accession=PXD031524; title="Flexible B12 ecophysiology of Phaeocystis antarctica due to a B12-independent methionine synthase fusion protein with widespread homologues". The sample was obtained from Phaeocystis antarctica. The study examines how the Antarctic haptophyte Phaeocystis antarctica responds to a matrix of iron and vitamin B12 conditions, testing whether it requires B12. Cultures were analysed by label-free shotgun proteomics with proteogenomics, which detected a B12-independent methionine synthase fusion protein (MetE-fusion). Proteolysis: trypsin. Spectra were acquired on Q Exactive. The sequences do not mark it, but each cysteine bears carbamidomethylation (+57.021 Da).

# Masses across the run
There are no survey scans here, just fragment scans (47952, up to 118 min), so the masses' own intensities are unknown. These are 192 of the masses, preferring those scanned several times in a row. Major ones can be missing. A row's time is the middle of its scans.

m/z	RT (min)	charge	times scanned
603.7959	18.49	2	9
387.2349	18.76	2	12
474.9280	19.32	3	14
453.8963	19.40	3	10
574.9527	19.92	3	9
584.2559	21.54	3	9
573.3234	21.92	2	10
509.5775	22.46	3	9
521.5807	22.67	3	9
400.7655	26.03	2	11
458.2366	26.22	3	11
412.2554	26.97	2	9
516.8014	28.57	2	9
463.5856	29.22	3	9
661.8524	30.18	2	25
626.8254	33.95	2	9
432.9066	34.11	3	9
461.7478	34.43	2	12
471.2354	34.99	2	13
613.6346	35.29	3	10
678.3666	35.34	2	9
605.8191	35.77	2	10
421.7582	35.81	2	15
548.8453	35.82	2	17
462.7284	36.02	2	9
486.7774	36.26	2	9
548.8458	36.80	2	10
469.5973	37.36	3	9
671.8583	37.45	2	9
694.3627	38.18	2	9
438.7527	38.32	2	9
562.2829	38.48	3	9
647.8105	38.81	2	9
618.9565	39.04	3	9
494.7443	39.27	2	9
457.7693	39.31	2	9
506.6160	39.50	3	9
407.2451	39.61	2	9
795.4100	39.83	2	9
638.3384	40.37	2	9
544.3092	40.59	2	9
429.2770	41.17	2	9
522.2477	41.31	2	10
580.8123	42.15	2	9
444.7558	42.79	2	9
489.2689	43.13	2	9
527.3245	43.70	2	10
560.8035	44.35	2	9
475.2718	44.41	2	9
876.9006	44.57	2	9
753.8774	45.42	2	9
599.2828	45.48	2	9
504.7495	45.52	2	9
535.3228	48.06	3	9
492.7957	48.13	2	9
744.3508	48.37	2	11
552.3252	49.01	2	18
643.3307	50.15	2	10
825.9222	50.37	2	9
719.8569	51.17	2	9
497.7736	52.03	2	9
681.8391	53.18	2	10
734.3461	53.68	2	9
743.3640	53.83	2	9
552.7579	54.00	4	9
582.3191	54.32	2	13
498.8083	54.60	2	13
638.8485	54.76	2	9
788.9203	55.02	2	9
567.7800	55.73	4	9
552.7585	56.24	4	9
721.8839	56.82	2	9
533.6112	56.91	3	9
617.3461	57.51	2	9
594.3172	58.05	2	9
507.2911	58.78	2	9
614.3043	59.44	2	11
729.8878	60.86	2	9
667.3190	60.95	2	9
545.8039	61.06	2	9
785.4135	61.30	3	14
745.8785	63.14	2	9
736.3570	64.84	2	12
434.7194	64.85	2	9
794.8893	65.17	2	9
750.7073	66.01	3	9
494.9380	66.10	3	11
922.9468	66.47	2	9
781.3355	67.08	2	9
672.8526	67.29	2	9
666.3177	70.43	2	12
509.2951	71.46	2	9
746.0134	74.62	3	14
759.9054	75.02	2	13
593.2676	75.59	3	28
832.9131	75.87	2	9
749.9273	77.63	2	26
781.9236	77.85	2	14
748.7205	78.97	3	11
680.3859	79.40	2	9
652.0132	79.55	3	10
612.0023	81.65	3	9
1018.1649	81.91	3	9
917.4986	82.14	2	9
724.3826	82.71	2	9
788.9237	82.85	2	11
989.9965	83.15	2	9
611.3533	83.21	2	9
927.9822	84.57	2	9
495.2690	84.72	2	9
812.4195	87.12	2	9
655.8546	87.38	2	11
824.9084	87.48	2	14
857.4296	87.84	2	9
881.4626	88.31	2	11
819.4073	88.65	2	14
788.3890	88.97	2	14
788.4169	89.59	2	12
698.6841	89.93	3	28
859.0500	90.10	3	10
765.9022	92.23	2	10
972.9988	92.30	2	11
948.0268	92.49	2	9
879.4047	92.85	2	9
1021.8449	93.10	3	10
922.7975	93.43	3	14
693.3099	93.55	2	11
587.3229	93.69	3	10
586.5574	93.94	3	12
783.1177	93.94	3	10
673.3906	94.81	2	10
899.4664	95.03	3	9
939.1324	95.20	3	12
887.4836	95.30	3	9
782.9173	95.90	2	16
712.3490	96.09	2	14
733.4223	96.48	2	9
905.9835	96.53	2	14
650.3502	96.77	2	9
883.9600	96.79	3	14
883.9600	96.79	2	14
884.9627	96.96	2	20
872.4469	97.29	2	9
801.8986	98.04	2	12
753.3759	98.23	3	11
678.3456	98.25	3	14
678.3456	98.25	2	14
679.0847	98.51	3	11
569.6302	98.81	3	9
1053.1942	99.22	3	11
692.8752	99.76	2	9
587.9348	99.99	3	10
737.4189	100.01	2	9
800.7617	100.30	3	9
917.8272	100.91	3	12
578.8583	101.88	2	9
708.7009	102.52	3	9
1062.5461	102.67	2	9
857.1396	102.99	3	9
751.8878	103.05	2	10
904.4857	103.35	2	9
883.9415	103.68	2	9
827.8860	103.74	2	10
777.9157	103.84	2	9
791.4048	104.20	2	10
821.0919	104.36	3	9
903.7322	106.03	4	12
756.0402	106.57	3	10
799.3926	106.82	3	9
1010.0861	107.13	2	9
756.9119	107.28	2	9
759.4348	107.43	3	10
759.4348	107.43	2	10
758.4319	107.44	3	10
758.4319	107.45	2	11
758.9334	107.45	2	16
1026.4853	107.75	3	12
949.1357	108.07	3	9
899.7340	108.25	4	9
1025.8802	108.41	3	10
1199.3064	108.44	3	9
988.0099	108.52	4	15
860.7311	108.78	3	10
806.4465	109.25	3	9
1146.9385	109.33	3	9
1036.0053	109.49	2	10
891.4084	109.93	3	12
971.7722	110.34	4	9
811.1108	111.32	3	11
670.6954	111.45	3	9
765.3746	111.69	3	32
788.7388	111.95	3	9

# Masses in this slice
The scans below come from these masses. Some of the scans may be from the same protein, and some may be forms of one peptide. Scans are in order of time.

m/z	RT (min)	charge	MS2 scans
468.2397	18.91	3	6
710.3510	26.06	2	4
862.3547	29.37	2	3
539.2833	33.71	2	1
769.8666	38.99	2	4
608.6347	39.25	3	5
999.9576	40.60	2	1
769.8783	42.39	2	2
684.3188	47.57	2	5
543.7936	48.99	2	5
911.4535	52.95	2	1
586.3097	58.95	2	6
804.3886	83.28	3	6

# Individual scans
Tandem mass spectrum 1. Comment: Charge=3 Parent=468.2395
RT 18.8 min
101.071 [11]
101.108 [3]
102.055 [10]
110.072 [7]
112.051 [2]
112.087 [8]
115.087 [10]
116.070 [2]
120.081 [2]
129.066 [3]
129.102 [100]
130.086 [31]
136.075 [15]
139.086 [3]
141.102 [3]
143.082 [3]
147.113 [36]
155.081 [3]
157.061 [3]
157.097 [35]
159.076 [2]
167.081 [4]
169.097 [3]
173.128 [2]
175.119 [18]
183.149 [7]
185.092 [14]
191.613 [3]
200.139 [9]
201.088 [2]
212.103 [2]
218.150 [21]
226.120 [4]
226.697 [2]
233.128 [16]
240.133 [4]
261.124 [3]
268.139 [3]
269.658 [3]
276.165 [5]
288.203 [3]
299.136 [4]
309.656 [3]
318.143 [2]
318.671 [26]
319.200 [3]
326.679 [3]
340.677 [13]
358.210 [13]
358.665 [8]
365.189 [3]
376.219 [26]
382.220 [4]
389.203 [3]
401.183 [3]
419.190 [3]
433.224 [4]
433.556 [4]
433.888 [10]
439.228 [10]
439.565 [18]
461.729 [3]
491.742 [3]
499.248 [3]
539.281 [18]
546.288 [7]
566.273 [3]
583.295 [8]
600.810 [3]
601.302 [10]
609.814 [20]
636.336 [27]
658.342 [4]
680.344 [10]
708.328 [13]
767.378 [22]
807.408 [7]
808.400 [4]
Peaks accounted for: 147.113 -> y1 | 218.150 -> y2 | 319.200 -> y3 | 376.219 -> y4 | 539.281 -> y5 | 636.336 -> y6 | 318.671 -> y6^2 | 609.814 -> y11^2 | 658.342 -> y12^2 | 439.228 -> y12^3 | 185.092 -> b2 | 767.378 -> b7 | 129.102 -> y1-18 | 130.086 -> y1-17 | 200.139 -> y2-18 | 358.210 -> y4-18 | 600.810 -> y11-18^2 | 601.302 -> y11-17^2 | 167.081 -> b2-18 | 157.097 -> a2 | 159.076 -> int(GT) | 212.103 -> int(NP) | 226.120 -> int(PQ) | 233.128 -> int(PY-28) | 261.124 -> int(PY) | 299.136 -> int(PSN) | 318.143 -> int(PYG) | 382.220 -> int(PQR) | 419.190 -> int(PYGT) | 680.344 -> int(PQRPSN) | 101.071 -> Q immonium | 101.108 -> K immonium | 112.087 -> R-17 immonium | 136.075 -> Y immonium
ID: SPQRPSNPYGTAK
P(correct): 0.98
Next best: none
From: NAD(P)-binding domain-containing protein (PANT1444_LOCUS4143, A0A7S0E5F8)

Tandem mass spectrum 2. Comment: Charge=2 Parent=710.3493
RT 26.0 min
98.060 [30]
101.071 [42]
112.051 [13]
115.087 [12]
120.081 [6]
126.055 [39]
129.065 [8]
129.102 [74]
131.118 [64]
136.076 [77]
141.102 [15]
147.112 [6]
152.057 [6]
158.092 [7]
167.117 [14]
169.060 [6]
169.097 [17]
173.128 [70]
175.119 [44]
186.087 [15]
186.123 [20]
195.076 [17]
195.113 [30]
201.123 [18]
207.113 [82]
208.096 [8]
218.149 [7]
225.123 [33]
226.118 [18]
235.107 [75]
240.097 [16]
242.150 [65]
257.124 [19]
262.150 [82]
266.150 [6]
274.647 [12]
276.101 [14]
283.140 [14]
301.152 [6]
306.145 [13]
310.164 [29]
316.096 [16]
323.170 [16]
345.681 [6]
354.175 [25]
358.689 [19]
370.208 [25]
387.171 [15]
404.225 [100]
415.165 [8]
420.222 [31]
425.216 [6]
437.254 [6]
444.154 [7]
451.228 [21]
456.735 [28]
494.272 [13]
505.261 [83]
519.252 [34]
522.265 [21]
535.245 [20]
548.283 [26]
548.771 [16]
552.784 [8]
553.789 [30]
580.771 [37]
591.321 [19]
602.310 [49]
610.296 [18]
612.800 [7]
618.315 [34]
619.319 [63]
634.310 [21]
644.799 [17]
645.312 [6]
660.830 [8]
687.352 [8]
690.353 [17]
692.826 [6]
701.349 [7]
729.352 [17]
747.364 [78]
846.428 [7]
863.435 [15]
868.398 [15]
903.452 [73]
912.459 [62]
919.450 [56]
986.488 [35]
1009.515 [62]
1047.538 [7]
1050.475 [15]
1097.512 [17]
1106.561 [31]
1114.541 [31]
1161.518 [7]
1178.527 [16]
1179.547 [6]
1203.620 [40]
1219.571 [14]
Peaks accounted for: 175.119 -> y1 | 404.225 -> y4 | 519.252 -> y5 | 618.315 -> y6 | 747.364 -> y7 | 846.428 -> y8 | 903.452 -> y9 | 242.150 -> b2 | 370.208 -> b3 | 158.092 -> y1-17 | 301.152 -> y6-17^2 | 729.352 -> y7-18 | 986.488 -> y10-64 | 1114.541 -> y11-64 | 1161.518 -> y11-17 | 580.771 -> y11-18^2 | 644.799 -> y12-18^2 | 225.123 -> b2-17 | 701.349 -> precursor-18^2 | 101.071 -> Q immonium
ID: LQQM[Oxidation]GVEVDGTAR
P(correct): 0.99
Next best: none
From: Anaphase-promoting complex subunit 4 WD40 domain-containing protein (PANT1444_LOCUS3719, A0A7S0E4G5)
Likely co-fragmented peptide: SIDGKGDIVASDSR, charge 2, m/z 710.36; its peaks: 201.123 -> b2 | 262.150 -> y2 | 535.245 -> y5 | 634.310 -> y6 | 919.450 -> y9 | 1047.538 -> y10

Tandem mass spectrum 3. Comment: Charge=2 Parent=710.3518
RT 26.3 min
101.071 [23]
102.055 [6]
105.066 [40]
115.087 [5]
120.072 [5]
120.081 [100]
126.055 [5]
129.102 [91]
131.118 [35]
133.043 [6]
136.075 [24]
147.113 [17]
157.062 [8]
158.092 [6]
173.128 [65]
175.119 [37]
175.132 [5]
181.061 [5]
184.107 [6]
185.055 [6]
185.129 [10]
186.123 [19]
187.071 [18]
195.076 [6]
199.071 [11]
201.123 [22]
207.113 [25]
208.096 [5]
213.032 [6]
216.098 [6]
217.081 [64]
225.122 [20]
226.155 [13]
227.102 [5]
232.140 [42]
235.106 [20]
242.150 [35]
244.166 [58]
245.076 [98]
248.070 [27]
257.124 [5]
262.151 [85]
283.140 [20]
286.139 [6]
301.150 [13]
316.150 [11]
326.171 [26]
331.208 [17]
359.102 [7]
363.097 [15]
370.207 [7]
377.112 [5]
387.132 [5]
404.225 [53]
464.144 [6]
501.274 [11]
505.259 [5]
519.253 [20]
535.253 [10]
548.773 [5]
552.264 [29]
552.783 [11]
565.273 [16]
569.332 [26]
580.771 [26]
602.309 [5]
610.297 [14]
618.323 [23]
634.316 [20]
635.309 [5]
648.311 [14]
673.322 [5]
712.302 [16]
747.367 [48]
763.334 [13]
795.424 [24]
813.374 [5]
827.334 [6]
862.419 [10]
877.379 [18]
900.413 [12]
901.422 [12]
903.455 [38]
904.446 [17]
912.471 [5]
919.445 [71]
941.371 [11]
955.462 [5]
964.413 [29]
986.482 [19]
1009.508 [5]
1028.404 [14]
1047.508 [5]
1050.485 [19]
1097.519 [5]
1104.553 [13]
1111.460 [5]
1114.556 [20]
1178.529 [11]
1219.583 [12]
The same precursor as scan 2 and at about the same time. Shared peaks include that scan's b2, b3, y1, y4, y5, y6, y7 and y9.
Peaks accounted for: 175.119 -> y1 | 404.225 -> y4 | 519.253 -> y5 | 618.323 -> y6 | 747.367 -> y7 | 903.455 -> y9 | 1050.485 -> y10 | 1178.529 -> y11 | 242.150 -> b2 | 370.207 -> b3 | 673.322 -> b6 | 158.092 -> y1-17 | 301.150 -> y6-17^2 | 1114.556 -> y11-64 | 580.771 -> y11-18^2 | 225.122 -> b2-17 | 101.071 -> Q immonium | 102.055 -> E immonium
ID: LQQM[Oxidation]GVEVDGTAR
P(correct): 0.99
Next best: none
From: Anaphase-promoting complex subunit 4 WD40 domain-containing protein (PANT1444_LOCUS3719, A0A7S0E4G5)

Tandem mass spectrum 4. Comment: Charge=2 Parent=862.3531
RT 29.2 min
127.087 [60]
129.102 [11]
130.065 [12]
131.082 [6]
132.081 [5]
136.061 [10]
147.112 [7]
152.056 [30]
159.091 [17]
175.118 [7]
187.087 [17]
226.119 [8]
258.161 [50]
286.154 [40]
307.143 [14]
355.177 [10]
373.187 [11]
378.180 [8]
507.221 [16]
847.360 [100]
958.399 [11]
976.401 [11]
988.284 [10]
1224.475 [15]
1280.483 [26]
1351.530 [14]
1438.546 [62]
Peaks accounted for: 147.112 -> y1 | 307.143 -> y2 | 378.180 -> y3 | 507.221 -> y4 | 847.360 -> y7 | 976.401 -> y8 | 1280.483 -> y11 | 1351.530 -> y12 | 1438.546 -> y13 | 286.154 -> b2 | 373.187 -> b3 | 129.102 -> y1-18 | 958.399 -> y8-18 | 355.177 -> b3-18 | 258.161 -> a2 | 226.119 -> int(PQ) | 159.091 -> W immonium
ID: VWSAGSCEPQDEACK
P(correct): 0.99
Next best: none
From: Anaphase-promoting complex subunit 4 WD40 domain-containing protein (PANT1444_LOCUS3719, A0A7S0E4G5)

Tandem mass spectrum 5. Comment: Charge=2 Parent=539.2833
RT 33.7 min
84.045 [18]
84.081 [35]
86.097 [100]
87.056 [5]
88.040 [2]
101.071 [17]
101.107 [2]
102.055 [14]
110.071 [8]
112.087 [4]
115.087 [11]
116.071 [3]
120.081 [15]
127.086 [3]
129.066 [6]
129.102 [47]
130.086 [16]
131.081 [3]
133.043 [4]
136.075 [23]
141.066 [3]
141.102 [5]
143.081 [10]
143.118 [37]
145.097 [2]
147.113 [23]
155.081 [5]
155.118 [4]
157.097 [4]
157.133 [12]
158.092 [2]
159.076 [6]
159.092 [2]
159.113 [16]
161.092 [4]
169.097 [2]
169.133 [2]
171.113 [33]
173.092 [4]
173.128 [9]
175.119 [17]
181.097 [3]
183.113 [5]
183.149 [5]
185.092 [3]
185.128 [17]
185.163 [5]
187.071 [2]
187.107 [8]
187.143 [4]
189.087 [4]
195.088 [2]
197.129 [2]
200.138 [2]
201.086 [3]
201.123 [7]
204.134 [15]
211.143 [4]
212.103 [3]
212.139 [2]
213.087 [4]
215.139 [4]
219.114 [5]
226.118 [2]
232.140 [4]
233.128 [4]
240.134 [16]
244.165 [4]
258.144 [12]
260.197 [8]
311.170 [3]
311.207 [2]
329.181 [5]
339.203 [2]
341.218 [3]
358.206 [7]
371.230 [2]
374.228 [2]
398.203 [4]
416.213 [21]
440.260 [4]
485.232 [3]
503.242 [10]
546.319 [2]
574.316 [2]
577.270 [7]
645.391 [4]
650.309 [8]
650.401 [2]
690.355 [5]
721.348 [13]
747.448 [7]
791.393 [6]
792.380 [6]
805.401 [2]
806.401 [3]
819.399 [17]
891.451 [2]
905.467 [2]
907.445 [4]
Peaks accounted for: 147.113 -> y1 | 204.134 -> y2 | 416.213 -> y4 | 503.242 -> y5 | 650.309 -> y6 | 721.348 -> y7 | 907.445 -> y9 | 171.113 -> b2 | 258.144 -> b3 | 129.102 -> y1-18 | 130.086 -> y1-17 | 187.107 -> y2-17 | 398.203 -> y4-18 | 485.232 -> y5-18 | 240.134 -> b3-18 | 339.203 -> b4-18 | 143.118 -> a2 | 329.181 -> int(ASVA) | 84.081 -> K-17 immonium | 88.040 -> D immonium | 101.107 -> K immonium | 120.081 -> F immonium
ID: VASVAFSPDGK
P(correct): 0.99
Next best: none
From: Anaphase-promoting complex subunit 4 WD40 domain-containing protein (PANT1444_LOCUS3719, A0A7S0E4G5)

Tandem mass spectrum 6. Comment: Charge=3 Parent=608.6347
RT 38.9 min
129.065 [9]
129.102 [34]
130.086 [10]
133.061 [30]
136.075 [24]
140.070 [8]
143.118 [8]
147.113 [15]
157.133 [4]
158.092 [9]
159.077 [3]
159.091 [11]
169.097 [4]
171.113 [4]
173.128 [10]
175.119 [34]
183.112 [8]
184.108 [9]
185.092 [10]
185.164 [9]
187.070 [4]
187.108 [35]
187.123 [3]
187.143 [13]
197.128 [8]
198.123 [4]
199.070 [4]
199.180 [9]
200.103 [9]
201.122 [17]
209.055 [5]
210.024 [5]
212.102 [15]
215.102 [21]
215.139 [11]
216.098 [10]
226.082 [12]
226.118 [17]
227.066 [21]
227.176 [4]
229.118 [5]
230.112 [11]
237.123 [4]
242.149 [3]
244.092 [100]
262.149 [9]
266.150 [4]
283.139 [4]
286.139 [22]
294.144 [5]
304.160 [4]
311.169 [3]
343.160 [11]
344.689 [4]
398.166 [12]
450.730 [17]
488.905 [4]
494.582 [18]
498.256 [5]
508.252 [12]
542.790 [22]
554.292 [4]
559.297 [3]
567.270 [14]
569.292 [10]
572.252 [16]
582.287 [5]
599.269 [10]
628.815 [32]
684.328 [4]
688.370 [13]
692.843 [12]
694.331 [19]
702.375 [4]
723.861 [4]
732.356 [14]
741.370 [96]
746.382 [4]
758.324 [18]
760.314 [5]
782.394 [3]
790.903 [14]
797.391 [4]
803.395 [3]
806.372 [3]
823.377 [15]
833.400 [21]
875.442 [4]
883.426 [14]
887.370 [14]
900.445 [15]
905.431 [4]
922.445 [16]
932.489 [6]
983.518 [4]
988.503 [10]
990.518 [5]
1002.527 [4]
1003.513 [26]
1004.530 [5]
Peaks accounted for: 175.119 -> y1 | 304.160 -> y2 | 688.370 -> y5 | 344.689 -> y5^2 | 803.395 -> y6 | 900.445 -> y7 | 450.730 -> y7^2 | 542.790 -> y9^2 | 628.815 -> y11^2 | 692.843 -> y12^2 | 741.370 -> y13^2 | 494.582 -> y13^3 | 790.903 -> y14^2 | 244.092 -> b2 | 343.160 -> b3 | 158.092 -> y1-17 | 883.426 -> y7-17 | 684.328 -> y12-17^2 | 732.356 -> y13-18^2 | 782.394 -> y14-17^2 | 226.082 -> b2-18 | 227.066 -> b2-17 | 216.098 -> a2 | 283.139 -> int(PQG) | 398.166 -> int(PQGD) | 582.287 -> int(PQGDAL)
ID: DQVPQGDALPDEVRER
P(correct): 0.99
Next best: none
From: Anaphase-promoting complex subunit 4 WD40 domain-containing protein (PANT1444_LOCUS3719, A0A7S0E4G5)

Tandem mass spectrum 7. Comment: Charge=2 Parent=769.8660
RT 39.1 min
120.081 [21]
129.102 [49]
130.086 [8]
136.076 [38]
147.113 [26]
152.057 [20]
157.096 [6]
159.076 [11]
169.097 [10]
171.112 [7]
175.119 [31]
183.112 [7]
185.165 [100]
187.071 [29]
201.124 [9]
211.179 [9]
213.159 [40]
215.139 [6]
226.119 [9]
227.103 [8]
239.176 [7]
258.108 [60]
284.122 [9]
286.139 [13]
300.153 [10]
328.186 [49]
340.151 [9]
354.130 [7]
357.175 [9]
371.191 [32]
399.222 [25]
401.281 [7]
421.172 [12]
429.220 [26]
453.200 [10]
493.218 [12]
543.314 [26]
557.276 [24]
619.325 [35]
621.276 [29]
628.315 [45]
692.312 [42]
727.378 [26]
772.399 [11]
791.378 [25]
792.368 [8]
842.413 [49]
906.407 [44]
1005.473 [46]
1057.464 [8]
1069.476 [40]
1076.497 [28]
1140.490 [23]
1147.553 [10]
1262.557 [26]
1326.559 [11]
Peaks accounted for: 175.119 -> y1 | 493.218 -> y5 | 621.276 -> y6 | 692.312 -> y7 | 791.378 -> y8 | 906.407 -> y9 | 1069.476 -> y10 | 1326.559 -> y13 | 213.159 -> b2 | 328.186 -> b3 | 399.222 -> b4 | 429.220 -> y5-64 | 557.276 -> y6-64 | 628.315 -> y7-64 | 727.378 -> y8-64 | 842.413 -> y9-64 | 1005.473 -> y10-64 | 1147.553 -> y12-64 | 185.165 -> a2 | 258.108 -> int(DAA) | 286.139 -> int(VDA) | 357.175 -> int(VDAA) | 421.172 -> int(DAAY) | 136.076 -> Y immonium
ID: LVDAAYDVAQGGM[Oxidation]GR
P(correct): 0.99
Next best: none
From: NAD(P)-binding domain-containing protein (PANT1444_LOCUS4143, A0A7S0E5F8)

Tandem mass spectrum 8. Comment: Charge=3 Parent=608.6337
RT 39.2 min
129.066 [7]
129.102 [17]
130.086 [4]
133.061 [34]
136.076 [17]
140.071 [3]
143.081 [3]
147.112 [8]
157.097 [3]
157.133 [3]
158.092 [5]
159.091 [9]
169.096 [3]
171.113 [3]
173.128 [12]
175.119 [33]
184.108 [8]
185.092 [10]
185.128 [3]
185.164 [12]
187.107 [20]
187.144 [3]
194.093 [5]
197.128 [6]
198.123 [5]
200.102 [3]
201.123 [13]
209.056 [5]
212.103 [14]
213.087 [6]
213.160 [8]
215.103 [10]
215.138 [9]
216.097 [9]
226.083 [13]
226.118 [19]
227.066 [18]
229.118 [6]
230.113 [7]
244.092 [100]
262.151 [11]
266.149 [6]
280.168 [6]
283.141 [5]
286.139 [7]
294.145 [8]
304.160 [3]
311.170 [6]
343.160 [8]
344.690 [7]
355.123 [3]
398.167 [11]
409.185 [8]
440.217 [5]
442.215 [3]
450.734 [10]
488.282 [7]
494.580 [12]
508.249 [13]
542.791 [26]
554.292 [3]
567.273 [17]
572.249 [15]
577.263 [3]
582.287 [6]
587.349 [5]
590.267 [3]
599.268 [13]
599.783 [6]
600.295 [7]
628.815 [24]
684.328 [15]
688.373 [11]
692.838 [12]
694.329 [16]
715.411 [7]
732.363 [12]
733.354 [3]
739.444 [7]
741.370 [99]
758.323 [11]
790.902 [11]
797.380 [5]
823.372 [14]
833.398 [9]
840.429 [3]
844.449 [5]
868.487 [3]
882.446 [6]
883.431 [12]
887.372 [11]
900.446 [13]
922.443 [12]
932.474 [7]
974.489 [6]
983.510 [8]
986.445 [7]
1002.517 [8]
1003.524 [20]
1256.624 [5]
Same precursor as scan 6 and at about the same time. The peaks in common include that scan's y7, y7^2, y9^2, y11^2, y12^2, y13^2, y13^3 and y14^2.
Peaks accounted for: 175.119 -> y1 | 304.160 -> y2 | 280.168 -> y4^2 | 688.373 -> y5 | 344.690 -> y5^2 | 900.446 -> y7 | 450.734 -> y7^2 | 542.791 -> y9^2 | 600.295 -> y10^2 | 1256.624 -> y11 | 628.815 -> y11^2 | 692.838 -> y12^2 | 741.370 -> y13^2 | 494.580 -> y13^3 | 790.902 -> y14^2 | 244.092 -> b2 | 343.160 -> b3 | 440.217 -> b4 | 158.092 -> y1-17 | 882.446 -> y7-18 | 883.431 -> y7-17 | 442.215 -> y7-17^2 | 684.328 -> y12-17^2 | 732.363 -> y13-18^2 | 226.083 -> b2-18 | 227.066 -> b2-17 | 216.097 -> a2 | 157.133 -> int(AL-28) | 185.092 -> int(PD-28) | 185.128 -> int(AL) | 197.128 -> int(VP) | 198.123 -> int(PQ-28) | 201.123 -> int(EV-28) | 213.087 -> int(PD) | 226.118 -> int(PQ) | 229.118 -> int(EV) | 283.141 -> int(PQG) | 398.167 -> int(PQGD) | 582.287 -> int(PQGDAL)
ID: DQVPQGDALPDEVRER
P(correct): 0.99
Next best: none
From: Anaphase-promoting complex subunit 4 WD40 domain-containing protein (PANT1444_LOCUS3719, A0A7S0E4G5)

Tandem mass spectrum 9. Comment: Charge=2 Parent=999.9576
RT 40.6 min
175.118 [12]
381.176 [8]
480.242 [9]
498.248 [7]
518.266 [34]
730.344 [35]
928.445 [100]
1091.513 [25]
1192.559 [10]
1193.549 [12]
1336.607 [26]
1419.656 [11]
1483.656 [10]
Peaks accounted for: 175.118 -> y1 | 518.266 -> y5 | 730.344 -> y7 | 928.445 -> y9 | 1091.513 -> y10 | 1192.559 -> y11 | 1336.607 -> y13
ID: ESLSVM[Oxidation]GSTYPTPDGSAQR
P(correct): 0.90
Next best: none
From: NAD(P)-binding domain-containing protein (PANT1444_LOCUS4143, A0A7S0E5F8)

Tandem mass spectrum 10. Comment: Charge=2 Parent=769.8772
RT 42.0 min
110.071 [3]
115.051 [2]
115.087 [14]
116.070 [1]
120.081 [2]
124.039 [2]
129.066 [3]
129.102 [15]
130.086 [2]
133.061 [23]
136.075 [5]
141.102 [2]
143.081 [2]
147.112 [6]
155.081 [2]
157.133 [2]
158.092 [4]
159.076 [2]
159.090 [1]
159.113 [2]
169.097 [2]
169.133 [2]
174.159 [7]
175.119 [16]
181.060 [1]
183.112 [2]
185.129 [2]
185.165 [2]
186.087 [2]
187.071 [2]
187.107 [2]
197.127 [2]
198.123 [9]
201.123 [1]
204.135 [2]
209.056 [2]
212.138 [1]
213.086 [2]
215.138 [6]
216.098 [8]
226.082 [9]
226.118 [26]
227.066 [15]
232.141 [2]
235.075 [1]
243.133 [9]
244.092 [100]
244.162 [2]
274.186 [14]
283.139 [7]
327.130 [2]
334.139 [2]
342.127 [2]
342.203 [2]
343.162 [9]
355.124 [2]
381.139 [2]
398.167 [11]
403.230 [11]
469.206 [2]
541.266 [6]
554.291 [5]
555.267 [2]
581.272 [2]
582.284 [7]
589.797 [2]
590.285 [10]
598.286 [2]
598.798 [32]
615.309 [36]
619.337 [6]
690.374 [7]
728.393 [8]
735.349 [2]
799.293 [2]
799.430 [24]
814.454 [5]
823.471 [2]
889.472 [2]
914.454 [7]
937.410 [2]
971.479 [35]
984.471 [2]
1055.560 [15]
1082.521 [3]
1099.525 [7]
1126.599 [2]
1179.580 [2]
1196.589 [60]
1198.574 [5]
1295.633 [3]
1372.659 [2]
Against scan 8, this peptide measures about 285.14 Da lighter. Recurring here: scan 8's b2, b3 and y1. Moved by the same mass, divided by the ion's charge: scan 8's y5 to 403.230 (y3 here), y7 to 615.309 (y5 here), y11 to 971.479 (y9 here), y13^2 to 598.798 (y11^2 here).
Peaks accounted for: 175.119 -> y1 | 274.186 -> y2 | 403.230 -> y3 | 615.309 -> y5 | 728.393 -> y6 | 799.430 -> y7 | 914.454 -> y8 | 971.479 -> y9 | 1196.589 -> y11 | 598.798 -> y11^2 | 244.092 -> b2 | 343.162 -> b3 | 158.092 -> y1-17 | 598.286 -> y5-17 | 541.266 -> y10-18^2 | 589.797 -> y11-18^2 | 590.285 -> y11-17^2 | 226.082 -> b2-18 | 227.066 -> b2-17 | 216.098 -> a2 | 157.133 -> int(AL-28) | 159.076 -> int(DA-28) | 169.133 -> int(VP-28) | 185.129 -> int(AL) | 186.087 -> int(QG) | 187.071 -> int(DA) | 197.127 -> int(VP) | 198.123 -> int(PQ-28) | 213.086 -> int(PD) | 226.118 -> int(PQ) | 283.139 -> int(PQG) | 342.127 -> int(PDE) | 398.167 -> int(PQGD) | 469.206 -> int(PQGDA) | 582.284 -> int(PQGDAL)
ID: DQVPQGDALPDEVR
P(correct): 0.99
Next best: none
From: Anaphase-promoting complex subunit 4 WD40 domain-containing protein (PANT1444_LOCUS3719, A0A7S0E4G5)

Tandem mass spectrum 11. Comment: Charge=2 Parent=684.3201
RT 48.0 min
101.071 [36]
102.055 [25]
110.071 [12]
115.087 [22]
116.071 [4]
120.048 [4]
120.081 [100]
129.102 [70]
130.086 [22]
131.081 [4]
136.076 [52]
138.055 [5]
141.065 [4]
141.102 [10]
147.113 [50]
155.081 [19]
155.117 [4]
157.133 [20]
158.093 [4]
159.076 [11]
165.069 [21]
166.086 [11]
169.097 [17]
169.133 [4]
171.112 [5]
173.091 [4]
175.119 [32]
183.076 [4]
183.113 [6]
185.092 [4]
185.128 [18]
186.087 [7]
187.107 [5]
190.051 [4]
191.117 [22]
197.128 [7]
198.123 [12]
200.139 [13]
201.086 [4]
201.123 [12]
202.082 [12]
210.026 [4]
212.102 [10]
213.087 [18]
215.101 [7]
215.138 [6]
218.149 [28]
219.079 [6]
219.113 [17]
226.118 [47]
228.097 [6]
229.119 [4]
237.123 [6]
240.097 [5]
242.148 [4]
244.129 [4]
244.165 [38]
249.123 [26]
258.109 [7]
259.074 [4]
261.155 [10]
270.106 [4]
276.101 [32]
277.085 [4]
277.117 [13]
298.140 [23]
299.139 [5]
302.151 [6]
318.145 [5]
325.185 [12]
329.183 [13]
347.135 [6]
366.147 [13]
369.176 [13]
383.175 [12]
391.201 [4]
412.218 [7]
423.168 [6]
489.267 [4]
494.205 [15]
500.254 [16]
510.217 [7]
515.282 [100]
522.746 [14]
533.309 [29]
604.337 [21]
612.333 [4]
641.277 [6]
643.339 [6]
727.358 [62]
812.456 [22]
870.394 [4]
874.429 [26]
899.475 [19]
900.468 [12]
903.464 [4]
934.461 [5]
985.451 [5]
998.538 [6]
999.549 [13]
Peaks accounted for: 147.113 -> y1 | 218.149 -> y2 | 515.282 -> y5 | 727.358 -> y7 | 874.429 -> y8 | 219.113 -> b2 | 366.147 -> b3 | 494.205 -> b4 | 641.277 -> b5 | 129.102 -> y1-18 | 130.086 -> y1-17 | 200.139 -> y2-18 | 201.123 -> y2-17 | 329.183 -> y3-18 | 985.451 -> y9-17 | 302.151 -> b3-64 | 191.117 -> a2 | 298.140 -> int(PAE) | 347.135 -> int(AM[Oxidation]Q) | 369.176 -> int(PAEA) | 423.168 -> int(M[Oxidation]QF) | 510.217 -> int(PDPAE) | 101.071 -> Q immonium | 102.055 -> E immonium | 120.081 -> F immonium
ID: FAM[Oxidation]QFPDPAEAK
P(correct): 0.99
Next best: none
From: CRAL-TRIO domain-containing protein (PANT1444_LOCUS3549, A0A7S0HFD3)

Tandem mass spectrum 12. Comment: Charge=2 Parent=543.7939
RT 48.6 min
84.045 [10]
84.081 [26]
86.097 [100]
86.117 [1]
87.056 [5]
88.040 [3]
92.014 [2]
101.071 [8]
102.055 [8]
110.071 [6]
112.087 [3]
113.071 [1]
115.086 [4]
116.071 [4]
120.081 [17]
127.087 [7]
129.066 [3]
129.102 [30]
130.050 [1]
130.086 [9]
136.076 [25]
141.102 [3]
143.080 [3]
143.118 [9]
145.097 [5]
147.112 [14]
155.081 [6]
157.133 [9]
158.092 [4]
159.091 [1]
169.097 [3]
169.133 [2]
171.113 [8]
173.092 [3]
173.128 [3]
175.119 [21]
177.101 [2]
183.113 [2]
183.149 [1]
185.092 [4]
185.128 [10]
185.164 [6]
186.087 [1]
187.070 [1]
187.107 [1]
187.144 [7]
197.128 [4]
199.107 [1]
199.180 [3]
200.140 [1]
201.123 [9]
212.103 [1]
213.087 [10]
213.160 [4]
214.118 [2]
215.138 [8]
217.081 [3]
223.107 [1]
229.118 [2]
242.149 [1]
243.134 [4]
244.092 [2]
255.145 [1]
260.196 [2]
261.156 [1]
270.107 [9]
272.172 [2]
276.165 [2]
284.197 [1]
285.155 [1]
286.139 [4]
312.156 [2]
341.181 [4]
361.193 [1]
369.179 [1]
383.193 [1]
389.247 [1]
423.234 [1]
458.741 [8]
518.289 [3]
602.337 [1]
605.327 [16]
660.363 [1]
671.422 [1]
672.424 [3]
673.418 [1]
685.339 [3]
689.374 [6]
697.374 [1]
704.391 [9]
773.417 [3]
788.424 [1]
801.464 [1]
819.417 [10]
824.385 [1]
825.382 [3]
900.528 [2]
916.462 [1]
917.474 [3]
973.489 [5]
Peaks accounted for: 175.119 -> y1 | 276.165 -> y2 | 389.247 -> y3 | 518.289 -> y4 | 605.327 -> y5 | 704.391 -> y6 | 819.417 -> y7 | 916.462 -> y8 | 458.741 -> y8^2 | 973.489 -> y9 | 171.113 -> b2 | 383.193 -> b4 | 158.092 -> y1-17 | 143.118 -> a2 | 270.107 -> int(GPD) | 312.156 -> int(PDV) | 84.045 -> E-18 immonium | 86.097 -> L/I immonium | 88.040 -> D immonium | 102.055 -> E immonium | 112.087 -> R-17 immonium
ID: IGPDVSELTR
P(correct): 0.99
Next best: none
From: CRAL-TRIO domain-containing protein (PANT1444_LOCUS3549, A0A7S0HFD3)

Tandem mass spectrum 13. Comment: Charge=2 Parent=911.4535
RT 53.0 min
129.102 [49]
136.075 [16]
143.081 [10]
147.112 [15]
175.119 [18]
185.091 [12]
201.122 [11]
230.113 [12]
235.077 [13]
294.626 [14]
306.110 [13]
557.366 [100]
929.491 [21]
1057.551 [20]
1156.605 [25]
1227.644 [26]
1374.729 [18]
Peaks accounted for: 147.112 -> y1 | 557.366 -> y5 | 929.491 -> y8 | 1057.551 -> y9 | 1156.605 -> y10 | 1227.644 -> y11 | 1374.729 -> y12 | 143.081 -> b2 | 230.113 -> b3 | 129.102 -> y1-18 | 306.110 -> int(ASM[Oxidation])
ID: AASM[Oxidation]AFAVQEQDPTLVK
P(correct): 0.99
Next best: none
From: Uncharacterized protein (PANT1444_LOCUS2105, A0A7S0HAJ5)

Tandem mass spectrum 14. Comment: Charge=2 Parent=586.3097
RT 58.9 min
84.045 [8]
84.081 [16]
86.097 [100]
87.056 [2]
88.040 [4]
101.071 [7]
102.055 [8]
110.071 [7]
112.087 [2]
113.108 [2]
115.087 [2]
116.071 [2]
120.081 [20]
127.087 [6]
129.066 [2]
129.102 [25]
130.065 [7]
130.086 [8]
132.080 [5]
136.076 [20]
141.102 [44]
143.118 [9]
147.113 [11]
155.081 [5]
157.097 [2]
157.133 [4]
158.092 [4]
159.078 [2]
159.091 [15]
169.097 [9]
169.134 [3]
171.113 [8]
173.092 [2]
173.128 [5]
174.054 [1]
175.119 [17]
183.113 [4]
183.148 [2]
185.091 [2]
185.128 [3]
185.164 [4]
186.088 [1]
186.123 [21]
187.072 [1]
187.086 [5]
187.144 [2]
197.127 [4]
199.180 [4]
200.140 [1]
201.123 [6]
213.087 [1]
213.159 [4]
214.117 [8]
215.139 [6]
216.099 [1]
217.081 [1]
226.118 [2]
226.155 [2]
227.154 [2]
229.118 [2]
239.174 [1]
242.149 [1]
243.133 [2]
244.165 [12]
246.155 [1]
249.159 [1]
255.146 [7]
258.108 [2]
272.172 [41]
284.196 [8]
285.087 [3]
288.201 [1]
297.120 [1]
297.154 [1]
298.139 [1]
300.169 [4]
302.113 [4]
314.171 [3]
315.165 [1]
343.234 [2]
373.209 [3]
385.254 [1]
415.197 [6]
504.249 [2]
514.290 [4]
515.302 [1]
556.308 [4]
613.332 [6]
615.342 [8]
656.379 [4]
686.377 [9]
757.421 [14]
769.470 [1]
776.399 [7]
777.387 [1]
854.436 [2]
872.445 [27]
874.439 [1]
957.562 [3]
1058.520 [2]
Peaks accounted for: 175.119 -> y1 | 272.172 -> y2 | 514.290 -> y4 | 615.342 -> y5 | 686.377 -> y6 | 757.421 -> y7 | 872.445 -> y8 | 1058.520 -> y9 | 300.169 -> b2 | 415.197 -> b3 | 158.092 -> y1-17 | 255.146 -> y2-17 | 854.436 -> y8-18 | 258.108 -> int(DAA) | 84.045 -> E-18 immonium | 86.097 -> L/I immonium | 88.040 -> D immonium | 102.055 -> E immonium | 112.087 -> R-17 immonium | 159.091 -> W immonium
ID: LWDAATLEPR
P(correct): 0.99
Next best: none
From: Anaphase-promoting complex subunit 4 WD40 domain-containing protein (PANT1444_LOCUS3719, A0A7S0E4G5)

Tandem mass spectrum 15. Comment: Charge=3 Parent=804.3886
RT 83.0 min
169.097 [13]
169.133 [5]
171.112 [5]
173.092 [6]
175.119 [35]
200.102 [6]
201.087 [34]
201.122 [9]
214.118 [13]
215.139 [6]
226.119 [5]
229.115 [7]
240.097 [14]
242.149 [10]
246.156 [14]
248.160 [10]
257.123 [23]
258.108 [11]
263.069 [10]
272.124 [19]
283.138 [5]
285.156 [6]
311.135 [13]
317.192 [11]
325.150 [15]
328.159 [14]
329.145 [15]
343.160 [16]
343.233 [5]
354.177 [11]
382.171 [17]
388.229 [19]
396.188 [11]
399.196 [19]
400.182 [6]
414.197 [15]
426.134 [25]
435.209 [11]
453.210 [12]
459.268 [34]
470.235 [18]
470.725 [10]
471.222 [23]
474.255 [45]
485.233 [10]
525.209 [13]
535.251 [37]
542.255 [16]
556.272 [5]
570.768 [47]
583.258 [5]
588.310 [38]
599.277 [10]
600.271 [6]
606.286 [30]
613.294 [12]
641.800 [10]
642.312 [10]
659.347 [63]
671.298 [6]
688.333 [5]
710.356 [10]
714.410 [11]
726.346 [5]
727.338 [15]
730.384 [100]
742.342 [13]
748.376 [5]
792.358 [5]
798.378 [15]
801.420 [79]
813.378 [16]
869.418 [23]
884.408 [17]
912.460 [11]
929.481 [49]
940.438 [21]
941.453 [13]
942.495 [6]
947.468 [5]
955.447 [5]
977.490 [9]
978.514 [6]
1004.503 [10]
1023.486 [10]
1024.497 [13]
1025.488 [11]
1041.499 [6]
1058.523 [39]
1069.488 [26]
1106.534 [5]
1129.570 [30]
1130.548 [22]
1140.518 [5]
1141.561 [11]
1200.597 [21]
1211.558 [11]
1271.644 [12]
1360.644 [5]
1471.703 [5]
Compared with scan 7, the neutral mass is about 872.43 Da heavier. Recurring here: that scan's y1 and y10. Moved by the same mass: scan 7's b3 to 1200.597 (b10 here), b4 to 1271.644 (b11 here).
Peaks accounted for: 175.119 -> y1 | 396.188 -> y8^2 | 1069.488 -> y10 | 535.251 -> y10^2 | 1140.518 -> y11 | 570.768 -> y11^2 | 1211.558 -> y12 | 606.286 -> y12^2 | 229.115 -> b4^2 | 1200.597 -> b10 | 1271.644 -> b11 | 798.378 -> precursor-18^3
ID: ANRDYPRLVDAAYDVAQGGM[Oxidation]GR
P(correct): 0.90
Next best: none
From: NAD(P)-binding domain-containing protein (PANT1444_LOCUS4143, A0A7S0E5F8)

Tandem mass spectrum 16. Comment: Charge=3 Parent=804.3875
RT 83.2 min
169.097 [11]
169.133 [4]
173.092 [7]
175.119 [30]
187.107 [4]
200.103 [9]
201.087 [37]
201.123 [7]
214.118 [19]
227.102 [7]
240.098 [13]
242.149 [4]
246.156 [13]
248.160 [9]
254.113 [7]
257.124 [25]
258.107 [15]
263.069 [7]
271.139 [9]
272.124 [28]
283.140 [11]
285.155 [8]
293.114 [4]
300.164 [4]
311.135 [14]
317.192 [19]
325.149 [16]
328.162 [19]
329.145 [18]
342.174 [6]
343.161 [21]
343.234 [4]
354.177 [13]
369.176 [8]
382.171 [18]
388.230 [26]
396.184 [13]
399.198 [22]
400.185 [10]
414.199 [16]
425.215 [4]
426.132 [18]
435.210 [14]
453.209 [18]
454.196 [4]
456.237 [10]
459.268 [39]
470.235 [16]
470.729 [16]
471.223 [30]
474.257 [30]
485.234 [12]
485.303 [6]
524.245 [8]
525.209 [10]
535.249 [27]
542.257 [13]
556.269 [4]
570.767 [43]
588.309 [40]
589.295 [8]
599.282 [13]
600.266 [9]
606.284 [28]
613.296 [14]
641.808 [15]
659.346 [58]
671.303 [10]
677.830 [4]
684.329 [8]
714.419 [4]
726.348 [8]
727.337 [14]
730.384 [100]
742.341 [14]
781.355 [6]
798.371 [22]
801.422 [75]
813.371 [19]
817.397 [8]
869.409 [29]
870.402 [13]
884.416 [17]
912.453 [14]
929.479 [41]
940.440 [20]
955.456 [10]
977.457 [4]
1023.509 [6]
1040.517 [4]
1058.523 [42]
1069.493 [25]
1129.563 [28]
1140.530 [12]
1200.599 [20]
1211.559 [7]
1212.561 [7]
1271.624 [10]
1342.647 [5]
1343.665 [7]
Same precursor as scan 15 and at about the same time. Recurring here: scan 15's b11, y1, y10, y10^2, y11, y11^2, y12 and y12^2.
Peaks accounted for: 175.119 -> y1 | 1069.493 -> y10 | 535.249 -> y10^2 | 1140.530 -> y11 | 570.767 -> y11^2 | 1211.559 -> y12 | 606.284 -> y12^2 | 1200.599 -> b10 | 1271.624 -> b11 | 798.371 -> precursor-18^3 | 1212.561 -> y12 M+1
ID: ANRDYPRLVDAAYDVAQGGM[Oxidation]GR
P(correct): 0.60
Next best: none
From: NAD(P)-binding domain-containing protein (PANT1444_LOCUS4143, A0A7S0E5F8), if the peptide is right

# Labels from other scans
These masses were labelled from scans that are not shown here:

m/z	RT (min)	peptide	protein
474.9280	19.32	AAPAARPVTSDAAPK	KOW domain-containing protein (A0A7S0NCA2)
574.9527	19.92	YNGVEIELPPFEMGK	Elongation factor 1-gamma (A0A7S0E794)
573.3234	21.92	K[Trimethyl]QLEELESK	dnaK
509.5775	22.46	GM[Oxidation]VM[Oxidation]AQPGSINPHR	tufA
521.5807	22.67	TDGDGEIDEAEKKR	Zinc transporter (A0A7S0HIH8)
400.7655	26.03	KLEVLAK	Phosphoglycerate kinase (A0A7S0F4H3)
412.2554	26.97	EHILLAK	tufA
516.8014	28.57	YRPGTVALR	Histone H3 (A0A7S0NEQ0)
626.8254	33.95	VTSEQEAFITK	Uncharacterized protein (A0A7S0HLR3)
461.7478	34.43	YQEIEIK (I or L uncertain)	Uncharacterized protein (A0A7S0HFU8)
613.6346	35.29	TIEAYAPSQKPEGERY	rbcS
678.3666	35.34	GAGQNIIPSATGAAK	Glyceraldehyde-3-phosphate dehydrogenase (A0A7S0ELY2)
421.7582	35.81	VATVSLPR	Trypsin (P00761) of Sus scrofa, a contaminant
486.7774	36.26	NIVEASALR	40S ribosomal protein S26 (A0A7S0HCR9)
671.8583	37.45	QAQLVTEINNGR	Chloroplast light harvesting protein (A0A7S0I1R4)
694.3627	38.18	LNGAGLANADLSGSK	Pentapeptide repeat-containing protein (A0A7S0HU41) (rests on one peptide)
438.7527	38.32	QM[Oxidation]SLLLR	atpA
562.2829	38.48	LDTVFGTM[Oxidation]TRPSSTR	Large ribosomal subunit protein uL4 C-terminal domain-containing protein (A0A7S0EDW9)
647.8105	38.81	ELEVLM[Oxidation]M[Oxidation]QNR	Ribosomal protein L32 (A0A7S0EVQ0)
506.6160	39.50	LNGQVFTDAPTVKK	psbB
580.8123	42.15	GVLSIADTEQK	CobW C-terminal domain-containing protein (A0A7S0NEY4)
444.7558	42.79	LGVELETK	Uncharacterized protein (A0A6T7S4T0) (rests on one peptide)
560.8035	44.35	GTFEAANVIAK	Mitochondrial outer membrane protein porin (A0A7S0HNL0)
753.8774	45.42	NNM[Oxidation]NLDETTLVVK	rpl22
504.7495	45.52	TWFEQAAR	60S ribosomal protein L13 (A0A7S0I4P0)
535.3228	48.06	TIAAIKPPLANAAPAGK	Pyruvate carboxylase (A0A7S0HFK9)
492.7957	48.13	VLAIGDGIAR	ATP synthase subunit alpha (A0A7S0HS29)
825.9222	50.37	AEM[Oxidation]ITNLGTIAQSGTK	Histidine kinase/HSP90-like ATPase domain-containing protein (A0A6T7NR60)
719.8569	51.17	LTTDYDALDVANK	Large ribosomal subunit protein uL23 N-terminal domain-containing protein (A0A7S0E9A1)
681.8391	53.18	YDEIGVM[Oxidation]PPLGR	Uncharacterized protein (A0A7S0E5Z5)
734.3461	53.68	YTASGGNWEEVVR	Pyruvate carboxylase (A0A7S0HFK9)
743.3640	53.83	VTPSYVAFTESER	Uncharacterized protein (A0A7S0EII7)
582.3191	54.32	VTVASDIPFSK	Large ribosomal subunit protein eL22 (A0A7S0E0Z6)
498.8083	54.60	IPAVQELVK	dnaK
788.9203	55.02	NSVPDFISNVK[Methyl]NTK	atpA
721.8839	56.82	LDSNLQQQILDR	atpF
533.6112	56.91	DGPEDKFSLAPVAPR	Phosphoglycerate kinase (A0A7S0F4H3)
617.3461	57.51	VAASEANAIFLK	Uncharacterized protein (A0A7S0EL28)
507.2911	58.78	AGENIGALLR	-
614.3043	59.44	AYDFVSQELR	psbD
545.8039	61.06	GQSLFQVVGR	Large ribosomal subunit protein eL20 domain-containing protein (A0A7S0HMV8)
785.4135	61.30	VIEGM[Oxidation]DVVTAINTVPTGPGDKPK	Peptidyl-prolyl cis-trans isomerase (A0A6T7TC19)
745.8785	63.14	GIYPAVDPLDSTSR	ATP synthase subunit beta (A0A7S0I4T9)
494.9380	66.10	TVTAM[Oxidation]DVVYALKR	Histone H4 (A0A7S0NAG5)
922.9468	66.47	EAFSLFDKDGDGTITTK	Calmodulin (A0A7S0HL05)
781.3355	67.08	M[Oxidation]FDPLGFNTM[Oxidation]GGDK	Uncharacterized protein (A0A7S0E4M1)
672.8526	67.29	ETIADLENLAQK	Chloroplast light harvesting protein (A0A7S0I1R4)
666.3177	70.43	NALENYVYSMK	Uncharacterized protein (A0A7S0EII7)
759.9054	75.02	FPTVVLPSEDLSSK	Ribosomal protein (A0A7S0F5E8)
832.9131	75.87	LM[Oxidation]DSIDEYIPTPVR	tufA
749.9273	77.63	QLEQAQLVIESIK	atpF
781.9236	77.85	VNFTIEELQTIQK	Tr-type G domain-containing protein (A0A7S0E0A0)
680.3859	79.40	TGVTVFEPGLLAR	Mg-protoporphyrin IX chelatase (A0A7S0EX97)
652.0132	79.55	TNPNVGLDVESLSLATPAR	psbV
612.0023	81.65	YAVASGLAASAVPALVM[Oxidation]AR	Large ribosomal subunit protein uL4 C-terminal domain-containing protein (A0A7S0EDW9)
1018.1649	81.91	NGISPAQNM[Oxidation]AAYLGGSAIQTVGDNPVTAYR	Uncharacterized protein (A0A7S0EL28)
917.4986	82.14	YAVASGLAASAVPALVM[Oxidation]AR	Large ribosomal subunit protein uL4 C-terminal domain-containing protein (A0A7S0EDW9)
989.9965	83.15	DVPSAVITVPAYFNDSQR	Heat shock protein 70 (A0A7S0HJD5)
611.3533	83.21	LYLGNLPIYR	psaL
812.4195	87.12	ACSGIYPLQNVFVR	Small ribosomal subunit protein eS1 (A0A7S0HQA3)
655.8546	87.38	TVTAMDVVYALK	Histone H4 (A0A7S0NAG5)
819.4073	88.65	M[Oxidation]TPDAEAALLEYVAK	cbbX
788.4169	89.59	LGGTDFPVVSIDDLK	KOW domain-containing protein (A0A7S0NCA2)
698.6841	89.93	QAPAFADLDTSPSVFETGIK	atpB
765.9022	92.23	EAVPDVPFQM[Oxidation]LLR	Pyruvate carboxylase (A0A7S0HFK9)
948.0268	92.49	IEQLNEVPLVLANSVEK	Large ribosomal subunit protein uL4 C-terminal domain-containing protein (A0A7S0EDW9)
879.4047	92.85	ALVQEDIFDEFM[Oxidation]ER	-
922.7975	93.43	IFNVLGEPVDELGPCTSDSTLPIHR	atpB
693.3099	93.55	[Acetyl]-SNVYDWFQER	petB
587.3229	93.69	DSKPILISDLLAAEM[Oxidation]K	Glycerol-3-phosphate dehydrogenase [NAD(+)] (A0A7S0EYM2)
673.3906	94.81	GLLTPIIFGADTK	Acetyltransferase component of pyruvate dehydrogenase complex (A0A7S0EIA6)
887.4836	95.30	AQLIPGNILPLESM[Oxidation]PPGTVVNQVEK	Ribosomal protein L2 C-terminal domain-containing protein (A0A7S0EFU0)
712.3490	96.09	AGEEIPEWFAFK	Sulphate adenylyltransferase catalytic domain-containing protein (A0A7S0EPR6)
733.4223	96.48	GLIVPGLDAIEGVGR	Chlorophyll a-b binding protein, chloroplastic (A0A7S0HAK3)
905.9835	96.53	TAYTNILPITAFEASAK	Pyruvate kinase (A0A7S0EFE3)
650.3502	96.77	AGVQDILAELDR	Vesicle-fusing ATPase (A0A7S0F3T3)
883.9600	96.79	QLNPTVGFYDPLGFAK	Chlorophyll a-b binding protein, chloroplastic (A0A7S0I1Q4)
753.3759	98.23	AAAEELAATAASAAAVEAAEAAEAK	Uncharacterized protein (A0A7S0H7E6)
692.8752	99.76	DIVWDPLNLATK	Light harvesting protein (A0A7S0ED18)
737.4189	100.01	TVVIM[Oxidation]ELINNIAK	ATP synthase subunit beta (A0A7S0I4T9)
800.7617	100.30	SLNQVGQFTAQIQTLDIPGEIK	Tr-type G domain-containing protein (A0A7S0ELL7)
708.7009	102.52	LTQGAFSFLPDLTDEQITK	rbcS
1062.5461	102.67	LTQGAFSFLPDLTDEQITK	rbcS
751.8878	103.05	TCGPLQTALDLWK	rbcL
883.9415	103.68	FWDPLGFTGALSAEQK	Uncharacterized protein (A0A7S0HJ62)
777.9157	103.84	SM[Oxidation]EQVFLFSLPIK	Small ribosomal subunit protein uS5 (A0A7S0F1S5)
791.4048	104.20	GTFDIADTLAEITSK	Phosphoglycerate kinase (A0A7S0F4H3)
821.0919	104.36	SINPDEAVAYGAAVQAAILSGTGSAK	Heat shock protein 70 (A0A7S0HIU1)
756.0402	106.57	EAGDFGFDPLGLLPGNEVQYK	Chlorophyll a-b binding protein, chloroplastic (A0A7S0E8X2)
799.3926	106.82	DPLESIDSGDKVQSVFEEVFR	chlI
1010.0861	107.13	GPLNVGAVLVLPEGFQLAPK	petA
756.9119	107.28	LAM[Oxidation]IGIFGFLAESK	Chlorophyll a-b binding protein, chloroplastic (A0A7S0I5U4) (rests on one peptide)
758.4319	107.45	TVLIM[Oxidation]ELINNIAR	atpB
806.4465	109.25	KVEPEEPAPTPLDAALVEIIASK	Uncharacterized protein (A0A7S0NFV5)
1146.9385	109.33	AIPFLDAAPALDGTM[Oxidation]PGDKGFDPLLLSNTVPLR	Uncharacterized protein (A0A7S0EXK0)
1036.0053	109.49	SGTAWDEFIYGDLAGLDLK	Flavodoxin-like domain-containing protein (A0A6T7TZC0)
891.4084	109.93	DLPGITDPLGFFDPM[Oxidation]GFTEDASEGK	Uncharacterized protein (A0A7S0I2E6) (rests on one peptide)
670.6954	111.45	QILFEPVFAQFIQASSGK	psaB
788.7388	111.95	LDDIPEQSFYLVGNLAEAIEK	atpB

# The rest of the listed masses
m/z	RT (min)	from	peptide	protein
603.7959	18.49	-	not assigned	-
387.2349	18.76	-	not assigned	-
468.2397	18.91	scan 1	SPQRPSNPYGTAK	NAD(P)-binding domain-containing protein (A0A7S0E5F8)
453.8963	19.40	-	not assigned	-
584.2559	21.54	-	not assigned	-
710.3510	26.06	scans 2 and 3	LQQM[Oxidation]GVEVDGTAR	Anaphase-promoting complex subunit 4 WD40 domain-containing protein (A0A7S0E4G5)
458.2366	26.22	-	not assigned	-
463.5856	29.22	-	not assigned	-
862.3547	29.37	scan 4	VWSAGSCEPQDEACK	Anaphase-promoting complex subunit 4 WD40 domain-containing protein (A0A7S0E4G5)
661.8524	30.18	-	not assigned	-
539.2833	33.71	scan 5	VASVAFSPDGK	Anaphase-promoting complex subunit 4 WD40 domain-containing protein (A0A7S0E4G5)
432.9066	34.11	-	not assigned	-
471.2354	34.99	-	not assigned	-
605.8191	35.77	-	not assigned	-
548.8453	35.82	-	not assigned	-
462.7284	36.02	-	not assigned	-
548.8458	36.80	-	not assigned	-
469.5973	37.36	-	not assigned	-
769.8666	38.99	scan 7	LVDAAYDVAQGGM[Oxidation]GR	NAD(P)-binding domain-containing protein (A0A7S0E5F8)
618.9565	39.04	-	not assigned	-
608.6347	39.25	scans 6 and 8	DQVPQGDALPDEVRER	Anaphase-promoting complex subunit 4 WD40 domain-containing protein (A0A7S0E4G5)
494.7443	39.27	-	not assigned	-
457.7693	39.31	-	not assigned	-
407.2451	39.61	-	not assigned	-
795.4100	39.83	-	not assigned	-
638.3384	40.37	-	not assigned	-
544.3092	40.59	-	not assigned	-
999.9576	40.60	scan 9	ESLSVM[Oxidation]GSTYPTPDGSAQR	NAD(P)-binding domain-containing protein (A0A7S0E5F8)
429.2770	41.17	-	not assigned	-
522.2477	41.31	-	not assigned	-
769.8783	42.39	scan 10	DQVPQGDALPDEVR	Anaphase-promoting complex subunit 4 WD40 domain-containing protein (A0A7S0E4G5)
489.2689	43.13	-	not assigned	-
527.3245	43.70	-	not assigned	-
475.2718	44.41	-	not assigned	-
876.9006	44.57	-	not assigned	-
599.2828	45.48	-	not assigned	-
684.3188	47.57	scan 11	FAM[Oxidation]QFPDPAEAK	CRAL-TRIO domain-containing protein (A0A7S0HFD3)
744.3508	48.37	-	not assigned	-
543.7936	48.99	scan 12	IGPDVSELTR	CRAL-TRIO domain-containing protein (A0A7S0HFD3)
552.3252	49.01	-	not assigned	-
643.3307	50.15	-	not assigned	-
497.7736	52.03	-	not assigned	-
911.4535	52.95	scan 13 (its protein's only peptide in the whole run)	AASM[Oxidation]AFAVQEQDPTLVK	Uncharacterized protein (A0A7S0HAJ5) (rests on one peptide)
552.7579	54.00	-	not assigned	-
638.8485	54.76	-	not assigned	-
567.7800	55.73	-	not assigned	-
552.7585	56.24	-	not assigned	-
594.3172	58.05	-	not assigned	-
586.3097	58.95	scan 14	LWDAATLEPR	Anaphase-promoting complex subunit 4 WD40 domain-containing protein (A0A7S0E4G5)
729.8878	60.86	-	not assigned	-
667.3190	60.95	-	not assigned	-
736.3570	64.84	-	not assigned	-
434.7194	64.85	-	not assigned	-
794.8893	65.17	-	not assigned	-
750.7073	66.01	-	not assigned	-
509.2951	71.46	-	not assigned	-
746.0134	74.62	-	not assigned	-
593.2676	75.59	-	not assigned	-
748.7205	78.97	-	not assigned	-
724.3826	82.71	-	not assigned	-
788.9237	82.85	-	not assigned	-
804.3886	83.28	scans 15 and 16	ANRDYPRLVDAAYDVAQGGM[Oxidation]GR	NAD(P)-binding domain-containing protein (A0A7S0E5F8)
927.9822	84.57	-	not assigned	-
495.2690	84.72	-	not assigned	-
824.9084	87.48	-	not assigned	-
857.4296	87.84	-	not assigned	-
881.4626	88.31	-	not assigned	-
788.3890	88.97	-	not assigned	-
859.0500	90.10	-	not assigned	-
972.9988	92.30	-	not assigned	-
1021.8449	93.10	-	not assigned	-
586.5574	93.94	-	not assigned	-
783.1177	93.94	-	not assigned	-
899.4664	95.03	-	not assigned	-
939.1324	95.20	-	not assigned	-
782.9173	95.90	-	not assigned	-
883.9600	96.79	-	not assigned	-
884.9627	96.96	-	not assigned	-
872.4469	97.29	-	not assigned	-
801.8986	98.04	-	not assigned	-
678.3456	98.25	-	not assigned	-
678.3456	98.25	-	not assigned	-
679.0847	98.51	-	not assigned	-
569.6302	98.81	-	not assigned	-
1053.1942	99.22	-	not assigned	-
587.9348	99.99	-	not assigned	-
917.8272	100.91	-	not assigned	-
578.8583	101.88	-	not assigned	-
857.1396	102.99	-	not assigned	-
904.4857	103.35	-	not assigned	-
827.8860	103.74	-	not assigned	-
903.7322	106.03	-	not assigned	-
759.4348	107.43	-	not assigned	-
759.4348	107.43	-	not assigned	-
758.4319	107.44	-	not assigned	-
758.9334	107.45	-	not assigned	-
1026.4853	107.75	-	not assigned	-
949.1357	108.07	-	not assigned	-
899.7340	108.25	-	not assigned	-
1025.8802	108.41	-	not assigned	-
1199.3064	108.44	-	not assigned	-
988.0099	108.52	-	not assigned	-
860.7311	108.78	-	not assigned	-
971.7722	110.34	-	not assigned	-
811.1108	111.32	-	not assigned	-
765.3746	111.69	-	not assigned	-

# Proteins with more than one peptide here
- Scans 1, 7, 9 and 15: 4 peptides of NAD(P)-binding domain-containing protein (PANT1444_LOCUS4143, A0A7S0E5F8). These scans cover residues 227-239 and 287-327 of its 1229 residues. Scan 16 may belong here too.
- Scans 2, 3, 4, 5, 6, 8, 10 and 14: 6 peptides of Anaphase-promoting complex subunit 4 WD40 domain-containing protein (PANT1444_LOCUS3719, A0A7S0E4G5). These scans cover residues 50-78, 115-125, 238-247 and 285-299 of its 531 residues.
- Scans 11 and 12: 2 peptides of CRAL-TRIO domain-containing protein (PANT1444_LOCUS3549, A0A7S0HFD3). These scans cover residues 69-78 and 81-92 of its 324 residues.